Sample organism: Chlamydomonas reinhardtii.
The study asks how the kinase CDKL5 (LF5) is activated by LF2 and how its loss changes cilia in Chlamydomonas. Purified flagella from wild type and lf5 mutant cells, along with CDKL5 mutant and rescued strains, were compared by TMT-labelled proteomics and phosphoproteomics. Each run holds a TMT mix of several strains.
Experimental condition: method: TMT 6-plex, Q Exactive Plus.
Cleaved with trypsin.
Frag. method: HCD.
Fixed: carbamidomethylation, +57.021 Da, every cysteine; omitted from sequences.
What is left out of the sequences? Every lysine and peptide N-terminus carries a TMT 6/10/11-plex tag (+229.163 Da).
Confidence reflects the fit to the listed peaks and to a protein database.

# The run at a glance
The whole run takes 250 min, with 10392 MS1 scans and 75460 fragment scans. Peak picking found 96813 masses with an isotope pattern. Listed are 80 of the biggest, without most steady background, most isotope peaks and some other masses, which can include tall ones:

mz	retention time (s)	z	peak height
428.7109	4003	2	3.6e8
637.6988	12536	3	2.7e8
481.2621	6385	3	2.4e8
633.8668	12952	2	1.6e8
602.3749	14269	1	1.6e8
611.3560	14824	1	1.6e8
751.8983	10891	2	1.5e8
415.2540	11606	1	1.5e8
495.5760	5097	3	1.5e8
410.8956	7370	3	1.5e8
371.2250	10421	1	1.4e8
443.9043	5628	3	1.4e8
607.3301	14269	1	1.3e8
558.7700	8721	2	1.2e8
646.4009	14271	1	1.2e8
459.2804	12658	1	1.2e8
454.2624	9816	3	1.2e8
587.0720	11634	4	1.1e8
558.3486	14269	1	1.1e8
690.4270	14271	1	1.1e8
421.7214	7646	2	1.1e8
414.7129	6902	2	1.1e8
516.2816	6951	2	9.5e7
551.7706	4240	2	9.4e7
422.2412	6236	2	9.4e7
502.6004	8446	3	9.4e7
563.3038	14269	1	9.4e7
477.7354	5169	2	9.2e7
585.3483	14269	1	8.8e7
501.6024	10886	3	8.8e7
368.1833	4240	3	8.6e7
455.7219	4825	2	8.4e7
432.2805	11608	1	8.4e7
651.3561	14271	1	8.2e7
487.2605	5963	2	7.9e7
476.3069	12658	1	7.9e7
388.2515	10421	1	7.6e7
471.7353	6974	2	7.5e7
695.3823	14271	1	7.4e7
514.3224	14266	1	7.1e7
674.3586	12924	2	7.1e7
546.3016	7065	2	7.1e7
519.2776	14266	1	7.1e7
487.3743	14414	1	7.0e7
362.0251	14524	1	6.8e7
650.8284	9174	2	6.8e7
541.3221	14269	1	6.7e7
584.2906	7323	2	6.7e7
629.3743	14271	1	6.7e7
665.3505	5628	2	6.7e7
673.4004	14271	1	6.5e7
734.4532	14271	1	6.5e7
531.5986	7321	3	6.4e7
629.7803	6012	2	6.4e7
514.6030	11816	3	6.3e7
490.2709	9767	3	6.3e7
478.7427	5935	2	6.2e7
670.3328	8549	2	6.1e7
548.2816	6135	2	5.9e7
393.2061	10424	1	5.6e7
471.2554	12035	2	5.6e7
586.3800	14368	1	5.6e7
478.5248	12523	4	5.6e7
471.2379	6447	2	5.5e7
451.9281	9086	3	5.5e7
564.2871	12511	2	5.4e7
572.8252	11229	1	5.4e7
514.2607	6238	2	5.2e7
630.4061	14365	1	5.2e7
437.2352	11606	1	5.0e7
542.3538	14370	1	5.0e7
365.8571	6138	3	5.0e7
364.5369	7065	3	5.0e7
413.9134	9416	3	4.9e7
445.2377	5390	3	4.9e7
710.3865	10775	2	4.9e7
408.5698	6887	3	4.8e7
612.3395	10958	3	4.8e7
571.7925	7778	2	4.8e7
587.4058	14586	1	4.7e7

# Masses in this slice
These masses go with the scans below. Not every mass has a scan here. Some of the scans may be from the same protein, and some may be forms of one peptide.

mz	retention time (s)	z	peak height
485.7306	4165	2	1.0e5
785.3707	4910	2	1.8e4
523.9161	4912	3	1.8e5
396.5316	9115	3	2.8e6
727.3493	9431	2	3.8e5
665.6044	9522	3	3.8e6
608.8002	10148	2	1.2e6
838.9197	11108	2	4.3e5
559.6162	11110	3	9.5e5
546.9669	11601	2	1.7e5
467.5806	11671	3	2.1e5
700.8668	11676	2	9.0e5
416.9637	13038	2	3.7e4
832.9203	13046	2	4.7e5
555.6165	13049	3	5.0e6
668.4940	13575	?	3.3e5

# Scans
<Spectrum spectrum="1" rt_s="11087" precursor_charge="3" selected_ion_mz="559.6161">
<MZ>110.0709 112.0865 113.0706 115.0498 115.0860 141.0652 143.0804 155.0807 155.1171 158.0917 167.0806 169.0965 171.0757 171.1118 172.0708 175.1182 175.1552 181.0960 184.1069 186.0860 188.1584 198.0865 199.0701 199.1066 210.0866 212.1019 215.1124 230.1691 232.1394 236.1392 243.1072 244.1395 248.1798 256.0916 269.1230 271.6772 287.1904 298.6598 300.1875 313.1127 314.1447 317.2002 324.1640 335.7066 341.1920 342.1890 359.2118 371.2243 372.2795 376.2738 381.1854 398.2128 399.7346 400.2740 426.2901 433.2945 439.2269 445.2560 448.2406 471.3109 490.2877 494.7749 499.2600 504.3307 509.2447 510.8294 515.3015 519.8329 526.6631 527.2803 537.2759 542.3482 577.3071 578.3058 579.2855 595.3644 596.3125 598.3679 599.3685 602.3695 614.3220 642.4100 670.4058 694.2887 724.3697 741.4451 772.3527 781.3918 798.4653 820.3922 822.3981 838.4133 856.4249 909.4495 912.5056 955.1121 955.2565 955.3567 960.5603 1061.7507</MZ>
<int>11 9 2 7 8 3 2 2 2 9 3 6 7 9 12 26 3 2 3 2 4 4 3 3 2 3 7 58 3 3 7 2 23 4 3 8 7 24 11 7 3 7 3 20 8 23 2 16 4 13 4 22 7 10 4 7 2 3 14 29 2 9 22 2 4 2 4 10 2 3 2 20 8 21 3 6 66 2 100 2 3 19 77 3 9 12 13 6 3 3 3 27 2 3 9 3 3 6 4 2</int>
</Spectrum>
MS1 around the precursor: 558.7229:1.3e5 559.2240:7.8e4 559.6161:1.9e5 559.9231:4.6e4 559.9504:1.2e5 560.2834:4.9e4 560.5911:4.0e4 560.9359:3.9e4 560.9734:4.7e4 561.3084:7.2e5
Match: GLAAGAAGGGAPTGPS(+79.97)R 99%
From: Uncharacterized protein (CHLRE_07g325751v5, A0A2K3DJH0)
What each peak is: 112.09 (imm R-NH3); 115.05 (int. GG); 115.09 (int. AA-CO); 143.08 (int. AA); 155.08 (int. GP); 158.09 (y1-NH3); 169.10 (int. AP); 171.11 (int. PT-CO); 172.07 (int. GGG); 175.12 (y1); 181.10 (int. PT-H2O); 186.09 (int. AGG); 199.11 (int. PT); 230.17 (tag ion); 243.11 (int. AGGG); 244.14 (y2-H3PO4); 287.19 (b1); 298.66 (y6-H3PO4++); 341.19 (y3-H3PO4); 372.28 (a2); 398.21 (y4-H3PO4); 400.27 (b2); 471.31 (b3); 499.26 (y5-H3PO4); 542.35 (b4); 596.31 (y6-H3PO4); 599.37 (b5); 642.41 (a6); 670.41 (b6); 694.29 (y6); 724.37 (y8-H3PO4); 741.45 (b7); 781.39 (y9-H3PO4); 798.47 (b8); 838.41 (y10-H3PO4); 909.45 (y11-H3PO4); 912.51 (b10)

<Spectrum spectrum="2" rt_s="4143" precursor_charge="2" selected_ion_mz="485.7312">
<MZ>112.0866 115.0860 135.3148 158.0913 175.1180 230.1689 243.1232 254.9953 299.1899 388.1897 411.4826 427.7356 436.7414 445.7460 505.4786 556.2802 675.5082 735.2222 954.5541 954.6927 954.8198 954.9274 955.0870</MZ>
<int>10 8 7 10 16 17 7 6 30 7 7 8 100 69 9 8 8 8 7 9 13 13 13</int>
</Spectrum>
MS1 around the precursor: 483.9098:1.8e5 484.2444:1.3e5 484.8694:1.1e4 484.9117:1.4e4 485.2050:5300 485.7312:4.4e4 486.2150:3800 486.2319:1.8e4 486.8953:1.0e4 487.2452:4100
Match: no peptide assigned

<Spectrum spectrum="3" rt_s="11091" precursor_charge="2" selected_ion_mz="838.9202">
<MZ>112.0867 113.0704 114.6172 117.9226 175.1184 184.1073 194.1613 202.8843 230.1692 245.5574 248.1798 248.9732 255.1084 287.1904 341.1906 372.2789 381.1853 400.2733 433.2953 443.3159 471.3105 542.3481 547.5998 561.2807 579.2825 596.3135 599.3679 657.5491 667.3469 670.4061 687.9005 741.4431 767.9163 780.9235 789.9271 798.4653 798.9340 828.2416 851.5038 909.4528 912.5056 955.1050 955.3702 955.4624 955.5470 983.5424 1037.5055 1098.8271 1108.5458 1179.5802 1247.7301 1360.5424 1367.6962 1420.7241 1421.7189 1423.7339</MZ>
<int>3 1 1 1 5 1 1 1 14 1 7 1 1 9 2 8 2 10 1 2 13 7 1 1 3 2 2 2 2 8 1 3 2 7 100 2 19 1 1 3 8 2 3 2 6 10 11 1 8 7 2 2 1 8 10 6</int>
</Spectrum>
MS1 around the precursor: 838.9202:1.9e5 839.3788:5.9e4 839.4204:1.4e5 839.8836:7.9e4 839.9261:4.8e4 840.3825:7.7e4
Same neutral mass as scan 1, at another charge and at about the same time. The peaks in common include scan 1's b3, b4, b5, b6, b7, b8, b10 and y1.
Match: GLAAGAAGGGAPTGPS(+79.97)R 85% or GLAAGAAGGGAPT(+79.97)GPSR 15%
The doubt is over which residue is modified.
From: Uncharacterized protein (CHLRE_07g325751v5, A0A2K3DJH0)
What each peak is (first sequence): 112.09 (imm R-NH3); 175.12 (y1); 230.17 (tag ion); 287.19 (b1); 341.19 (y3-H3PO4); 372.28 (a2); 400.27 (b2); 443.32 (a3); 471.31 (b3); 542.35 (b4); 596.31 (y6-H3PO4); 599.37 (b5); 667.35 (y7-H3PO4); 670.41 (b6); 741.44 (b7); 789.93 (precursor-H3PO4++); 798.47 (b8); 909.45 (y11-H3PO4); 912.51 (b10); 955.55 (a11); 983.54 (b11); 1037.51 (y13-H3PO4); 1108.55 (y14-H3PO4); 1179.58 (y15-H3PO4)

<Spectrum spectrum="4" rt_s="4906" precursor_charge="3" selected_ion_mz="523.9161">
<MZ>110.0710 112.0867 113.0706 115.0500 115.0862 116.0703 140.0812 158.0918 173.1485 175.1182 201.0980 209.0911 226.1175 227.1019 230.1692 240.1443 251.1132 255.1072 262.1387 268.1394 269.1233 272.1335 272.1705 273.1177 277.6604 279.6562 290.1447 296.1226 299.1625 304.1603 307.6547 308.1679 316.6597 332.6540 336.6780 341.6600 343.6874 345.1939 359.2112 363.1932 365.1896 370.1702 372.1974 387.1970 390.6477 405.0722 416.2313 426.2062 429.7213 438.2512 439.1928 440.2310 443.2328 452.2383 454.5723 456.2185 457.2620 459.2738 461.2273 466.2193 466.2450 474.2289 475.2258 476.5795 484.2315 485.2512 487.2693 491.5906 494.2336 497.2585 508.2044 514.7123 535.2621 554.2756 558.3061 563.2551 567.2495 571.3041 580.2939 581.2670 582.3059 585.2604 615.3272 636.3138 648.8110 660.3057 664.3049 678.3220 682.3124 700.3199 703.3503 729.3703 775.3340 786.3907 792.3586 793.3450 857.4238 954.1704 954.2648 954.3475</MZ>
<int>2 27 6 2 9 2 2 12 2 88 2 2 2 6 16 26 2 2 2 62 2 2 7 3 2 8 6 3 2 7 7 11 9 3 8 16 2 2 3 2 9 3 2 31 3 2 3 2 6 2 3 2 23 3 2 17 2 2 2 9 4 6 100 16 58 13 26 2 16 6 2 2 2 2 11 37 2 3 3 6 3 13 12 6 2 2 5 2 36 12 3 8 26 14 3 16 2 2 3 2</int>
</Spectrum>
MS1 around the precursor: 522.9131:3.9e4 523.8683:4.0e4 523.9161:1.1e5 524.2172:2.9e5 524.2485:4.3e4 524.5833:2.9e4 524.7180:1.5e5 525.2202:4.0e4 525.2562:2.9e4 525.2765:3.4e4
Match: EGAAGGGGAGTS(+79.97)GRR 85% or EGAAGGGGAGT(+79.97)SGRR 15%
The doubt is over which residue is modified.
From: Calpain catalytic domain-containing protein (CHLRE_17g728300v5, A0A2K3CQR8)
What each peak is (first sequence): 112.09 (imm R-NH3); 158.09 (y1-NH3); 175.12 (y1); 230.17 (tag ion); 279.66 (y5-H3PO4++); 308.17 (y6-H3PO4++); 343.69 (y7-H3PO4++); 359.21 (b1); 372.20 (y8-H3PO4++); 416.23 (b2); 457.26 (y4-H3PO4); 459.27 (a3); 487.27 (b3); 558.31 (b4); 615.33 (b5); 729.37 (b7); 786.39 (b8); 857.42 (b9)

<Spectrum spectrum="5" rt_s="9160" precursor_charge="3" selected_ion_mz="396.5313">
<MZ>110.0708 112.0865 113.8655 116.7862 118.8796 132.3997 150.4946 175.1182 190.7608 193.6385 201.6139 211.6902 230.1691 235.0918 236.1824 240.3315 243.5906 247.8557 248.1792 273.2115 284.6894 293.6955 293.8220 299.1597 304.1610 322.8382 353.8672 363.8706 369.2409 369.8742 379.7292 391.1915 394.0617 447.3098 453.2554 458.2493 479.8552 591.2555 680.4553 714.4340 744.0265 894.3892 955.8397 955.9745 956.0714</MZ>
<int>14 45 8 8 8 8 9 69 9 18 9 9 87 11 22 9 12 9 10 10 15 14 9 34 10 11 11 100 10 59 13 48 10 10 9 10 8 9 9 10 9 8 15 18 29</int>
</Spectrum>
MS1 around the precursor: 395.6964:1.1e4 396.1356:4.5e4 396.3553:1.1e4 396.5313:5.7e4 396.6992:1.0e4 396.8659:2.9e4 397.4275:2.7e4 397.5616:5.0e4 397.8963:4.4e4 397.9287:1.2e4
Match: unknown

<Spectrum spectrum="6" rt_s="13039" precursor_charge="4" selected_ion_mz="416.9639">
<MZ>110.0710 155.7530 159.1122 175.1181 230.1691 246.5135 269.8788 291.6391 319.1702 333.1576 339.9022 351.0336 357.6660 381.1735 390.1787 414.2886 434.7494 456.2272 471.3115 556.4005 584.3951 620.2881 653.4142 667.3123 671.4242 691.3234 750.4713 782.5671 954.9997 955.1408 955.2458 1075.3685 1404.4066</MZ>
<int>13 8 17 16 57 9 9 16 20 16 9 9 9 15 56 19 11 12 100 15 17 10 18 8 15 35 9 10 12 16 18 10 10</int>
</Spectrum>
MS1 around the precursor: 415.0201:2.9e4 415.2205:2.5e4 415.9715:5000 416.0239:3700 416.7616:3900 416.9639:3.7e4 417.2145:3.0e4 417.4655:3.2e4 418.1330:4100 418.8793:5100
Match: LAGLSVGGTS(+79.97)GHGSR 95%
From: Uncharacterized protein (CHLRE_07g325751v5, A0A2K3DJH0)
What each peak is: 110.07 (imm H); 175.12 (y1); 230.17 (tag ion); 291.64 (y6-H3PO4++); 319.17 (y3); 414.29 (b2); 456.23 (y4); 471.31 (b3); 556.40 (a4); 584.40 (b4); 653.41 (b5-H2O); 671.42 (b5)

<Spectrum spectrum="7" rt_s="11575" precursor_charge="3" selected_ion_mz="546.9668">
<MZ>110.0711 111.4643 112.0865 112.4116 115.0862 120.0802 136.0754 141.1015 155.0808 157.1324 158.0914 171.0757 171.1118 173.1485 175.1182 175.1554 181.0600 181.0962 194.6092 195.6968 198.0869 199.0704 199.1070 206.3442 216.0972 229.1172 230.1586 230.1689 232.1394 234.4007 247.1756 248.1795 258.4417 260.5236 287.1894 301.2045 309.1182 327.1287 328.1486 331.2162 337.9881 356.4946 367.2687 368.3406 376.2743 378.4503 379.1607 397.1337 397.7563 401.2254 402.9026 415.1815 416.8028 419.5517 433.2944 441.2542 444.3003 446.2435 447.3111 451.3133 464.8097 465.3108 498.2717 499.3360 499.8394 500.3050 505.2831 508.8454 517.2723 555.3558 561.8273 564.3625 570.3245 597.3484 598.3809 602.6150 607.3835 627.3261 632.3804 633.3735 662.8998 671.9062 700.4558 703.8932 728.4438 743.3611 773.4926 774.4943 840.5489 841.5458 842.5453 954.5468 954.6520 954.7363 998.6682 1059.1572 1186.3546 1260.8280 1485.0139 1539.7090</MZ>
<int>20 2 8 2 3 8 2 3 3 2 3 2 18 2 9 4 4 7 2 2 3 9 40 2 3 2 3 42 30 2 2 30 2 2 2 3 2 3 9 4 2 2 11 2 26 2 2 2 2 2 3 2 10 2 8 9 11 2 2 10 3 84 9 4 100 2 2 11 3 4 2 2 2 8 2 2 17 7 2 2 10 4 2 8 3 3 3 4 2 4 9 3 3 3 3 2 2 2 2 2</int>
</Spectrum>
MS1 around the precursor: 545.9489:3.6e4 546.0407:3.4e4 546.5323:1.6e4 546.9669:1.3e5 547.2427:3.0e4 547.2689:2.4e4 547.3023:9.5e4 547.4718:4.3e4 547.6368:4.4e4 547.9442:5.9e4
Match: no confident match

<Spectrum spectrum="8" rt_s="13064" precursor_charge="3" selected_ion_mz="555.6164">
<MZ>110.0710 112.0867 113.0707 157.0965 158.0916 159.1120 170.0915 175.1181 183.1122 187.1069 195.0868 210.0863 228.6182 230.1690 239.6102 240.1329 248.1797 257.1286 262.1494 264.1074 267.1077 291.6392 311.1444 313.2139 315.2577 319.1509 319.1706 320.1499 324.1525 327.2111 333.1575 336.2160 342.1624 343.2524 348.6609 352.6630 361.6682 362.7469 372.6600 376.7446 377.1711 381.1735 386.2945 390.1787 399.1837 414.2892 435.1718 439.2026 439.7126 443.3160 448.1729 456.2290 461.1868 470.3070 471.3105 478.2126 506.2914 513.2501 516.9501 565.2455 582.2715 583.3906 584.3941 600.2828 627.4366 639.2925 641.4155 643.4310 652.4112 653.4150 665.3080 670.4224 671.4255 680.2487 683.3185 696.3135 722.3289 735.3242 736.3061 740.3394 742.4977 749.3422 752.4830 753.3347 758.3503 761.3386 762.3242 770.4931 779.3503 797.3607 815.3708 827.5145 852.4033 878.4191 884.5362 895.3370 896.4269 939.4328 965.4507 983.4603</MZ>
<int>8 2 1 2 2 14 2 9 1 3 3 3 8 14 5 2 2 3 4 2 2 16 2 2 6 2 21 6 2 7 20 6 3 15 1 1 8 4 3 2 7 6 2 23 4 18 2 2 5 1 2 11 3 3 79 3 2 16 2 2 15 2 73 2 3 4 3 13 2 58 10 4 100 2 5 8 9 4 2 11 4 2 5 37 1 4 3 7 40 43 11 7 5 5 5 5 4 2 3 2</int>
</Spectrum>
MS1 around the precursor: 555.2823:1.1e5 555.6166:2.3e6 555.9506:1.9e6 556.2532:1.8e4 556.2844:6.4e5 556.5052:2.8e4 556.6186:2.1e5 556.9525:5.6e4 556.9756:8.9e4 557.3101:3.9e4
The same neutral mass as scan 6, at another charge and at about the same time. The peaks in common include scan 6's b2, b3, b4, b5, y1, y3 and y4.
Match: LAGLSVGGTS(+79.97)GHGSR 98%
From: Uncharacterized protein (CHLRE_07g325751v5, A0A2K3DJH0)
What each peak is: 110.07 (imm H); 112.09 (imm R-NH3); 157.10 (int. VG); 158.09 (y1-NH3); 159.11 (int. SV-CO); 175.12 (y1); 187.11 (int. SV); 195.09 (int. GH); 228.62 (y4++); 230.17 (tag ion); 257.13 (y5++); 262.15 (y2); 291.64 (y6-H3PO4++); 315.26 (a1); 319.17 (y3); 342.16 (y7-H3PO4++); 343.25 (b1); 386.29 (a2); 399.18 (y9-H3PO4++); 414.29 (b2); 439.20 (y4-NH3); 443.32 (a3); 448.17 (y9++); 456.23 (y4); 471.31 (b3); 513.25 (y5); 582.27 (y6-H3PO4); 584.39 (b4); 643.43 (a5); 653.42 (b5-H2O); 671.43 (b5); 680.25 (y6); 683.32 (y7-H3PO4); 740.34 (y8-H3PO4); 742.50 (a6); 752.48 (b6-H2O); 770.49 (b6); 797.36 (y9-H3PO4); 827.51 (b7); 884.54 (b8); 895.34 (y9); 896.43 (y10-H3PO4); 983.46 (y11-H3PO4)

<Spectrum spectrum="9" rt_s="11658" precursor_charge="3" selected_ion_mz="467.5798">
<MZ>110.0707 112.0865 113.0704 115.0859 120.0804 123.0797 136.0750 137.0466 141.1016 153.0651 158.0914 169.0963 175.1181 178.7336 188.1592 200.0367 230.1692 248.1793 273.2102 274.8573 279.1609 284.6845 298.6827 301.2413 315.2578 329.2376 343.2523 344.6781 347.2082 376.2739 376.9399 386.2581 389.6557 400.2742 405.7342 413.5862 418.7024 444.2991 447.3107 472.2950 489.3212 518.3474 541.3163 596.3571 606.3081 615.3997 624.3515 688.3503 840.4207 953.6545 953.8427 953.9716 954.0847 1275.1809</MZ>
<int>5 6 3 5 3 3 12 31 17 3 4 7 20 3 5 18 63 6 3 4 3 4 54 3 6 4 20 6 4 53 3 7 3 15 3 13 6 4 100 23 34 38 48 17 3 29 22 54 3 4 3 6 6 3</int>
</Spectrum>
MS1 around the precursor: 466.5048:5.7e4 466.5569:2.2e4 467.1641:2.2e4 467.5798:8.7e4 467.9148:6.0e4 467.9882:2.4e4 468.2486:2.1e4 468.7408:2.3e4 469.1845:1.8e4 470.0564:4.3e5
Match: LES(+79.97)M(+15.99)PAAK 99%
From: Uncharacterized protein (CHLRE_07g325751v5, A0A2K3DJH0)
What each peak is: 141.10 (int. PA-CO); 169.10 (int. PA); 230.17 (tag ion); 315.26 (a1); 343.25 (b1); 376.27 (y1); 444.30 (a2); 447.31 (y2); 472.30 (b2); 518.35 (y3); 541.32 (b3-H3PO4); 615.40 (y4); 688.35 (b4-H3PO4)

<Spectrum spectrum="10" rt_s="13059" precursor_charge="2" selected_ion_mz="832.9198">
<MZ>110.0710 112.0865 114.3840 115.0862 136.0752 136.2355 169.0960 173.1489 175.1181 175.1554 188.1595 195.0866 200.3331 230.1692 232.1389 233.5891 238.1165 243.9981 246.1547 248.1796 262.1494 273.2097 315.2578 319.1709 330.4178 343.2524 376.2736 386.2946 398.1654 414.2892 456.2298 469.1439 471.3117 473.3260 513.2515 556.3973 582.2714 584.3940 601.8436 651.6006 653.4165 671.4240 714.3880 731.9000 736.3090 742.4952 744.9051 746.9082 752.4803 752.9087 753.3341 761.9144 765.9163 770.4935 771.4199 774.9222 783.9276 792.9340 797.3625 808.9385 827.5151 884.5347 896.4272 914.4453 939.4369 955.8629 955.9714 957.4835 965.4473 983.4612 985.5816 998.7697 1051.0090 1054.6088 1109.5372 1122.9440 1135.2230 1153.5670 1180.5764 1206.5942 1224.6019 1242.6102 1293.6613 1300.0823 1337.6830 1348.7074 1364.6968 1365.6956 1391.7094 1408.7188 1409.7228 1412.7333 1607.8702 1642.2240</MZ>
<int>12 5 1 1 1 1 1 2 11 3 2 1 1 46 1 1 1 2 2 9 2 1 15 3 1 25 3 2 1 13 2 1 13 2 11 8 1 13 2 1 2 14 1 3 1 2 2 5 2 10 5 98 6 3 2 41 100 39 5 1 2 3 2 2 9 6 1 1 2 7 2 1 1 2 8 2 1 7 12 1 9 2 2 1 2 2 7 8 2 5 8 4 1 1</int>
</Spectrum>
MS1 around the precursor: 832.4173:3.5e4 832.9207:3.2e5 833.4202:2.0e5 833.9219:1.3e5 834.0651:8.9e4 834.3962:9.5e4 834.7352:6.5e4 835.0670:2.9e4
The same neutral mass as scan 6, at another charge and at about the same time. Shared peaks include that scan's b2, b3, b4, b5, y1, y3 and y4.
Match: LAGLSVGGTS(+79.97)GHGSR 98%
From: Uncharacterized protein (CHLRE_07g325751v5, A0A2K3DJH0)
What each peak is: 110.07 (imm H); 112.09 (imm R-NH3); 175.12 (y1); 195.09 (int. GH); 230.17 (tag ion); 262.15 (y2); 315.26 (a1); 319.17 (y3); 343.25 (b1); 386.29 (a2); 414.29 (b2); 456.23 (y4); 471.31 (b3); 513.25 (y5); 556.40 (a4); 582.27 (y6-H3PO4); 584.39 (b4); 653.42 (b5-H2O); 671.42 (b5); 742.50 (a6); 752.48 (b6-H2O); 770.49 (b6); 783.93 (precursor-H3PO4++); 797.36 (y9-H3PO4); 827.52 (b7); 884.53 (b8); 896.43 (y10-H3PO4); 983.46 (y11-H3PO4); 985.58 (b9); 1054.61 (b10-H3PO4); 1153.57 (y13-H3PO4); 1224.60 (y14-H3PO4)

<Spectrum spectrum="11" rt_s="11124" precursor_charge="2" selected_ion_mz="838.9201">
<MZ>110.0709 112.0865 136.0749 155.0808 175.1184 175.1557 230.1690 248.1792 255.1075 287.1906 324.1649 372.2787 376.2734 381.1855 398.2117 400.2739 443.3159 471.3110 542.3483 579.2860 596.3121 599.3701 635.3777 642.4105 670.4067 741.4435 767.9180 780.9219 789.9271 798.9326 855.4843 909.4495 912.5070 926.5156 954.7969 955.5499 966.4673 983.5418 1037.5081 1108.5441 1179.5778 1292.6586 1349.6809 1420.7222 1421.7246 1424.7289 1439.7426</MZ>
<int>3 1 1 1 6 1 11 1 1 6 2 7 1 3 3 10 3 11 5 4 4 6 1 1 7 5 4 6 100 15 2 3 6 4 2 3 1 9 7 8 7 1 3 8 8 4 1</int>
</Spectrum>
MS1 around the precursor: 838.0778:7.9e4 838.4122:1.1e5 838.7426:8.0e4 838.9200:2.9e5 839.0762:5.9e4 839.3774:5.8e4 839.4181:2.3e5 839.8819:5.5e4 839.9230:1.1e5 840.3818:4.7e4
The same precursor as scan 3. Shared peaks include scan 3's b3, b4, b5, b6, b7, b10, b11 and y1.
Match: GLAAGAAGGGAPTGPS(+79.97)R 85% or GLAAGAAGGGAPT(+79.97)GPSR 15%
The doubt is over which residue is modified.
From: Uncharacterized protein (CHLRE_07g325751v5, A0A2K3DJH0)
What each peak is (first sequence): 112.09 (imm R-NH3); 155.08 (int. GP); 175.12 (y1); 230.17 (tag ion); 287.19 (b1); 372.28 (a2); 398.21 (y4-H3PO4); 400.27 (b2); 443.32 (a3); 471.31 (b3); 542.35 (b4); 596.31 (y6-H3PO4); 599.37 (b5); 642.41 (a6); 670.41 (b6); 741.44 (b7); 789.93 (precursor-H3PO4++); 855.48 (b9); 909.45 (y11-H3PO4); 912.51 (b10); 955.55 (a11); 983.54 (b11); 1037.51 (y13-H3PO4); 1108.54 (y14-H3PO4); 1179.58 (y15-H3PO4); 1292.66 (y16-H3PO4)

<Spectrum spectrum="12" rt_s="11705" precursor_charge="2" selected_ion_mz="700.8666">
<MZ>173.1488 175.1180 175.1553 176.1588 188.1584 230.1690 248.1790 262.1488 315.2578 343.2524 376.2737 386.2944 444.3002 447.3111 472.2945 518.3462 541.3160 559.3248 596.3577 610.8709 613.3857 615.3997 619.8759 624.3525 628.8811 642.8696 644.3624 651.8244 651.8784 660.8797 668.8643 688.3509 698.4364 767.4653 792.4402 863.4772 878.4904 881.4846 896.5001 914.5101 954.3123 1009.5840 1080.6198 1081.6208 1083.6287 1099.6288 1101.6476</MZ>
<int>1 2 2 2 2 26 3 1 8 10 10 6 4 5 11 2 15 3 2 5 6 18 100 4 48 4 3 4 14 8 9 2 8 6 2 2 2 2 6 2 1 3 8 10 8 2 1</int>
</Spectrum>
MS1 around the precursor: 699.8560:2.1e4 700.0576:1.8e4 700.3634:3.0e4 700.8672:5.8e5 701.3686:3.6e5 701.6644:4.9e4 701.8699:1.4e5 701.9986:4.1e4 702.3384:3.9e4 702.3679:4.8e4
Same neutral mass as scan 9, in a different charge state. Shared peaks include that scan's b1, b2, y1, y2, y3 and y4.
Match: LES(+79.97)M(+15.99)PAAK 99%
From: Uncharacterized protein (CHLRE_07g325751v5, A0A2K3DJH0)
What each peak is: 230.17 (tag ion); 315.26 (a1); 343.25 (b1); 376.27 (y1); 444.30 (a2); 447.31 (y2); 472.29 (b2); 518.35 (y3); 541.32 (b3-H3PO4); 615.40 (y4); 651.88 (precursor-H3PO4++); 668.86 (precursor-CH4SO++); 688.35 (b4-H3PO4); 698.44 (y5-CH4SO)

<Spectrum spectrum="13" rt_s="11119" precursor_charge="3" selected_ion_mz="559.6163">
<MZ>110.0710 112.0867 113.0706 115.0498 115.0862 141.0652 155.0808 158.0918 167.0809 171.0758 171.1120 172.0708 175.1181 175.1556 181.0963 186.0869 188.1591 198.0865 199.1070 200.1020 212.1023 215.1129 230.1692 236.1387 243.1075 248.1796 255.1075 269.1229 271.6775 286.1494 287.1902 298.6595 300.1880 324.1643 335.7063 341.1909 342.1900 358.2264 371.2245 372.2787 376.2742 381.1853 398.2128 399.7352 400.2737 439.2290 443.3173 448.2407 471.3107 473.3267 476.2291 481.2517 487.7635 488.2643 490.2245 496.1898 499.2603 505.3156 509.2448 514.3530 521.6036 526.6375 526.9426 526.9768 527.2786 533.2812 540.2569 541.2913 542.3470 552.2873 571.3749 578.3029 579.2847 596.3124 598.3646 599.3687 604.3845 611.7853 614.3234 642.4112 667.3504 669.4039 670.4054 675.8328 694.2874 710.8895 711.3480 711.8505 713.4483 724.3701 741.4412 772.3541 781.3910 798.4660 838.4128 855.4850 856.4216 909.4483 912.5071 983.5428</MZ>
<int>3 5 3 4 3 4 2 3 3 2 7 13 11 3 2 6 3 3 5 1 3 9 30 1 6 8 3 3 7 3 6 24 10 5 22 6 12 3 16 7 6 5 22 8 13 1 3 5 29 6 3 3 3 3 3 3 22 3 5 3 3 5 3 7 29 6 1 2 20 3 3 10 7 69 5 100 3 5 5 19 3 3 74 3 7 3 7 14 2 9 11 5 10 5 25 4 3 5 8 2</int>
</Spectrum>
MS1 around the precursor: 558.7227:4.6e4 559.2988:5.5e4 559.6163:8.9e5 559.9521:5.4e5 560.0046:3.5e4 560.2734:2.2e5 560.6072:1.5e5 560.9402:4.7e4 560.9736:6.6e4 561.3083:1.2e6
The same precursor as scan 1. Recurring here: scan 1's b4, b5, b6, b7, b8, b10, y1 and y6.
Match: GLAAGAAGGGAPTGPS(+79.97)R 99%
From: Uncharacterized protein (CHLRE_07g325751v5, A0A2K3DJH0)
What each peak is: 112.09 (imm R-NH3); 115.05 (int. GG); 155.08 (int. GP); 158.09 (y1-NH3); 171.11 (int. PT-CO); 172.07 (int. GGG); 175.12 (y1); 181.10 (int. PT-H2O); 186.09 (int. AGG); 199.11 (int. PT); 200.10 (int. AAG); 230.17 (tag ion); 243.11 (int. AGGG); 287.19 (b1); 298.66 (y6-H3PO4++); 341.19 (y3-H3PO4); 372.28 (a2); 398.21 (y4-H3PO4); 400.27 (b2); 443.32 (a3); 471.31 (b3); 496.19 (y4); 499.26 (y5-H3PO4); 514.35 (a4); 542.35 (b4); 571.37 (a5); 596.31 (y6-H3PO4); 599.37 (b5); 642.41 (a6); 667.35 (y7-H3PO4); 670.41 (b6); 694.29 (y6); 713.45 (a7); 724.37 (y8-H3PO4); 741.44 (b7); 781.39 (y9-H3PO4); 798.47 (b8); 838.41 (y10-H3PO4); 855.49 (b9); 909.45 (y11-H3PO4); 912.51 (b10); 983.54 (b11)

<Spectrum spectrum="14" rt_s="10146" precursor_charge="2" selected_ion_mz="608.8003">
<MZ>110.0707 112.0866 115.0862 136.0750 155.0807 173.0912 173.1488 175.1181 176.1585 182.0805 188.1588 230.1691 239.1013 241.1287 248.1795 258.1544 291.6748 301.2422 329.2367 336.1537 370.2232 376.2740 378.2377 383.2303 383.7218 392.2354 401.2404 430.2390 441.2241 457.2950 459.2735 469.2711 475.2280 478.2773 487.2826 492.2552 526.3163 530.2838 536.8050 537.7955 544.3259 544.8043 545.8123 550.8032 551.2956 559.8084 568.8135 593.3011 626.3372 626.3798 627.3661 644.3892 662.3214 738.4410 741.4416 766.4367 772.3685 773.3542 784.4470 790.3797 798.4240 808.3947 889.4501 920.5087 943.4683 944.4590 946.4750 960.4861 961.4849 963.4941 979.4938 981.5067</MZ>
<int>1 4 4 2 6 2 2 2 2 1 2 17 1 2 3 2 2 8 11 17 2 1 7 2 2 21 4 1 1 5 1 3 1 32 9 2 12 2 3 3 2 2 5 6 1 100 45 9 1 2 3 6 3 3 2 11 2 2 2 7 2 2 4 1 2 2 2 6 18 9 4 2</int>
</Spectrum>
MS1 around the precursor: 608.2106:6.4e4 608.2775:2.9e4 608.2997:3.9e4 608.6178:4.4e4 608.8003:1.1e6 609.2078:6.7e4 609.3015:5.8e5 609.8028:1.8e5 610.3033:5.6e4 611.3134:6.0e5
Match: VQS(+79.97)TRPGY 90% or VQST(+79.97)RPGY 5%
The doubt is over which residue is modified.
From: Putative ammonium transporter (Amt1;7b, Q6QBS6)
What each peak is (first sequence): 112.09 (imm R-NH3); 136.08 (imm Y); 155.08 (int. PG); 182.08 (y1); 230.17 (tag ion); 239.10 (y2); 258.15 (int. TR); 301.24 (a1); 329.24 (b1); 336.15 (y3); 392.24 (b5-H3PO4++); 441.22 (b5++); 457.30 (b2); 469.27 (b7-H3PO4++); 475.23 (y4-NH3); 492.26 (y4); 526.32 (b3-H3PO4); 559.81 (precursor-H3PO4++); 593.30 (y5); 627.37 (b4-H3PO4); 662.32 (y6-H3PO4); 790.38 (y7-H3PO4); 960.49 (b6-H2O)

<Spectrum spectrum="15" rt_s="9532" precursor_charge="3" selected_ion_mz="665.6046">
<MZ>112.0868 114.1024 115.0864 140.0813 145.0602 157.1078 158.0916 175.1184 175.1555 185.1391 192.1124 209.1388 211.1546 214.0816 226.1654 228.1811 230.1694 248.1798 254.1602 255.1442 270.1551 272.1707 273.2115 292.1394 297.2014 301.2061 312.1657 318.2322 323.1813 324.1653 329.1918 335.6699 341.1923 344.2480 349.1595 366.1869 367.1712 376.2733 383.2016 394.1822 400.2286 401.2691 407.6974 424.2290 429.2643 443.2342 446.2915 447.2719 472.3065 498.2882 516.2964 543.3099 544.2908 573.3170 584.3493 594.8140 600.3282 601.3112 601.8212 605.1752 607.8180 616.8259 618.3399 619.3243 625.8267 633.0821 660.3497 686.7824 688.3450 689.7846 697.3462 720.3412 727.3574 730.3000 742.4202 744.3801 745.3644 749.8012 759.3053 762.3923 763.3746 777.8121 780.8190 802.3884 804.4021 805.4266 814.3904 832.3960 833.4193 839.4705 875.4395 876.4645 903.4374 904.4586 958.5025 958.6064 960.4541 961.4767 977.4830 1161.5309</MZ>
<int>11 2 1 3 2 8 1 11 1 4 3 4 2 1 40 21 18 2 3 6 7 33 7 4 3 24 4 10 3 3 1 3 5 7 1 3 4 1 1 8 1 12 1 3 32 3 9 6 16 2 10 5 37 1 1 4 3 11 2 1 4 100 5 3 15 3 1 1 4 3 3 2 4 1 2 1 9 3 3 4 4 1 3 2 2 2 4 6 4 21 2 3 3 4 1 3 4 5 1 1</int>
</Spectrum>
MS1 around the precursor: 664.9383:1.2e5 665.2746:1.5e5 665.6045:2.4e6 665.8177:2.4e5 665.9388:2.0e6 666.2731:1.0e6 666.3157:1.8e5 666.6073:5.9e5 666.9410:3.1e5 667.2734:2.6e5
Match: not identified

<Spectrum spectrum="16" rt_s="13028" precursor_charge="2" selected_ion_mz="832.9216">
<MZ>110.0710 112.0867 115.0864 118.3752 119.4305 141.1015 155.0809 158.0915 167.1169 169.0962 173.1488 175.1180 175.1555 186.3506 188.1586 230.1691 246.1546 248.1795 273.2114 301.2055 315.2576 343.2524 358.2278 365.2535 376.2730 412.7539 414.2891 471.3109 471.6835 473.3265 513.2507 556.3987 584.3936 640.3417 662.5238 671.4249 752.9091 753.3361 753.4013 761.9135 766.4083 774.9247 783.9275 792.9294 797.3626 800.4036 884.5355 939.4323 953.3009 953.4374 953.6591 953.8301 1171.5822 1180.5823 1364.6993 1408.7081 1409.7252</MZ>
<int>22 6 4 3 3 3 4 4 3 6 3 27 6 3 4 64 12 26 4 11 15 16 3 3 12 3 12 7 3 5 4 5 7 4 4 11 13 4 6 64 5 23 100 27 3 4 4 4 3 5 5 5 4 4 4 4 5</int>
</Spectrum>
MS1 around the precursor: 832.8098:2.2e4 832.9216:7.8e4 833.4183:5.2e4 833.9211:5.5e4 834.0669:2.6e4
The same neutral mass as scan 8, in a different charge state. The peaks in common include scan 8's b1, b2, b3, b4, b5, b8, y1 and y5.
Match: LAGLSVGGTS(+79.97)GHGSR 70% or LAGLSVGGT(+79.97)SGHGSR 25% or LAGLSVGGTSGHGS(+79.97)R 5%
The doubt is over which residue is modified.
From: Uncharacterized protein (CHLRE_07g325751v5, A0A2K3DJH0)
What each peak is (first sequence): 110.07 (imm H); 112.09 (imm R-NH3); 158.09 (y1-NH3); 175.12 (y1); 230.17 (tag ion); 315.26 (a1); 343.25 (b1); 414.29 (b2); 471.31 (b3); 513.25 (y5); 556.40 (a4); 584.39 (b4); 671.42 (b5); 783.93 (precursor-H3PO4++); 797.36 (y9-H3PO4); 884.54 (b8)

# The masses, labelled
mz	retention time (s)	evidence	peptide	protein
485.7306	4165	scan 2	unlabelled	-
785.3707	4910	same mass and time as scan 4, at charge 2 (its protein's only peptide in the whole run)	EGAAGGGGAGTS(+79.97)GRR (site uncertain)	Calpain catalytic domain-containing protein (A0A2K3CQR8) (rests on one peptide)
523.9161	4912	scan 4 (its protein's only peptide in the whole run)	EGAAGGGGAGTS(+79.97)GRR (site uncertain)	Calpain catalytic domain-containing protein (A0A2K3CQR8) (rests on one peptide)
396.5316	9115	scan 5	unlabelled	-
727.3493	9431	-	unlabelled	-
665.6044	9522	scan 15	unlabelled	-
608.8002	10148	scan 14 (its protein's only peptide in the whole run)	VQS(+79.97)TRPGY (site uncertain)	Amt1;7b (rests on one peptide)
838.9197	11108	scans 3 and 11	GLAAGAAGGGAPTGPS(+79.97)R (site uncertain)	Uncharacterized protein (A0A2K3DJH0)
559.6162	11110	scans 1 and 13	GLAAGAAGGGAPTGPS(+79.97)R	Uncharacterized protein (A0A2K3DJH0)
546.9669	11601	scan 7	unlabelled	-
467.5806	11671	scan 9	LES(+79.97)M(+15.99)PAAK	Uncharacterized protein (A0A2K3DJH0)
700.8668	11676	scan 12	LES(+79.97)M(+15.99)PAAK	Uncharacterized protein (A0A2K3DJH0)
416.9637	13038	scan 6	LAGLSVGGTS(+79.97)GHGSR	Uncharacterized protein (A0A2K3DJH0)
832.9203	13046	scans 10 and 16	LAGLSVGGTS(+79.97)GHGSR	Uncharacterized protein (A0A2K3DJH0)
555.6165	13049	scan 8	LAGLSVGGTS(+79.97)GHGSR	Uncharacterized protein (A0A2K3DJH0)
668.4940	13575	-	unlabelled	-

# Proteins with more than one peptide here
- Scans 1, 3, 6, 8, 9, 10, 11, 12, 13 and 16: 3 peptides of Uncharacterized protein (CHLRE_07g325751v5, A0A2K3DJH0). These scans cover residues 295-311, 648-655 and 677-691 of its 754 residues.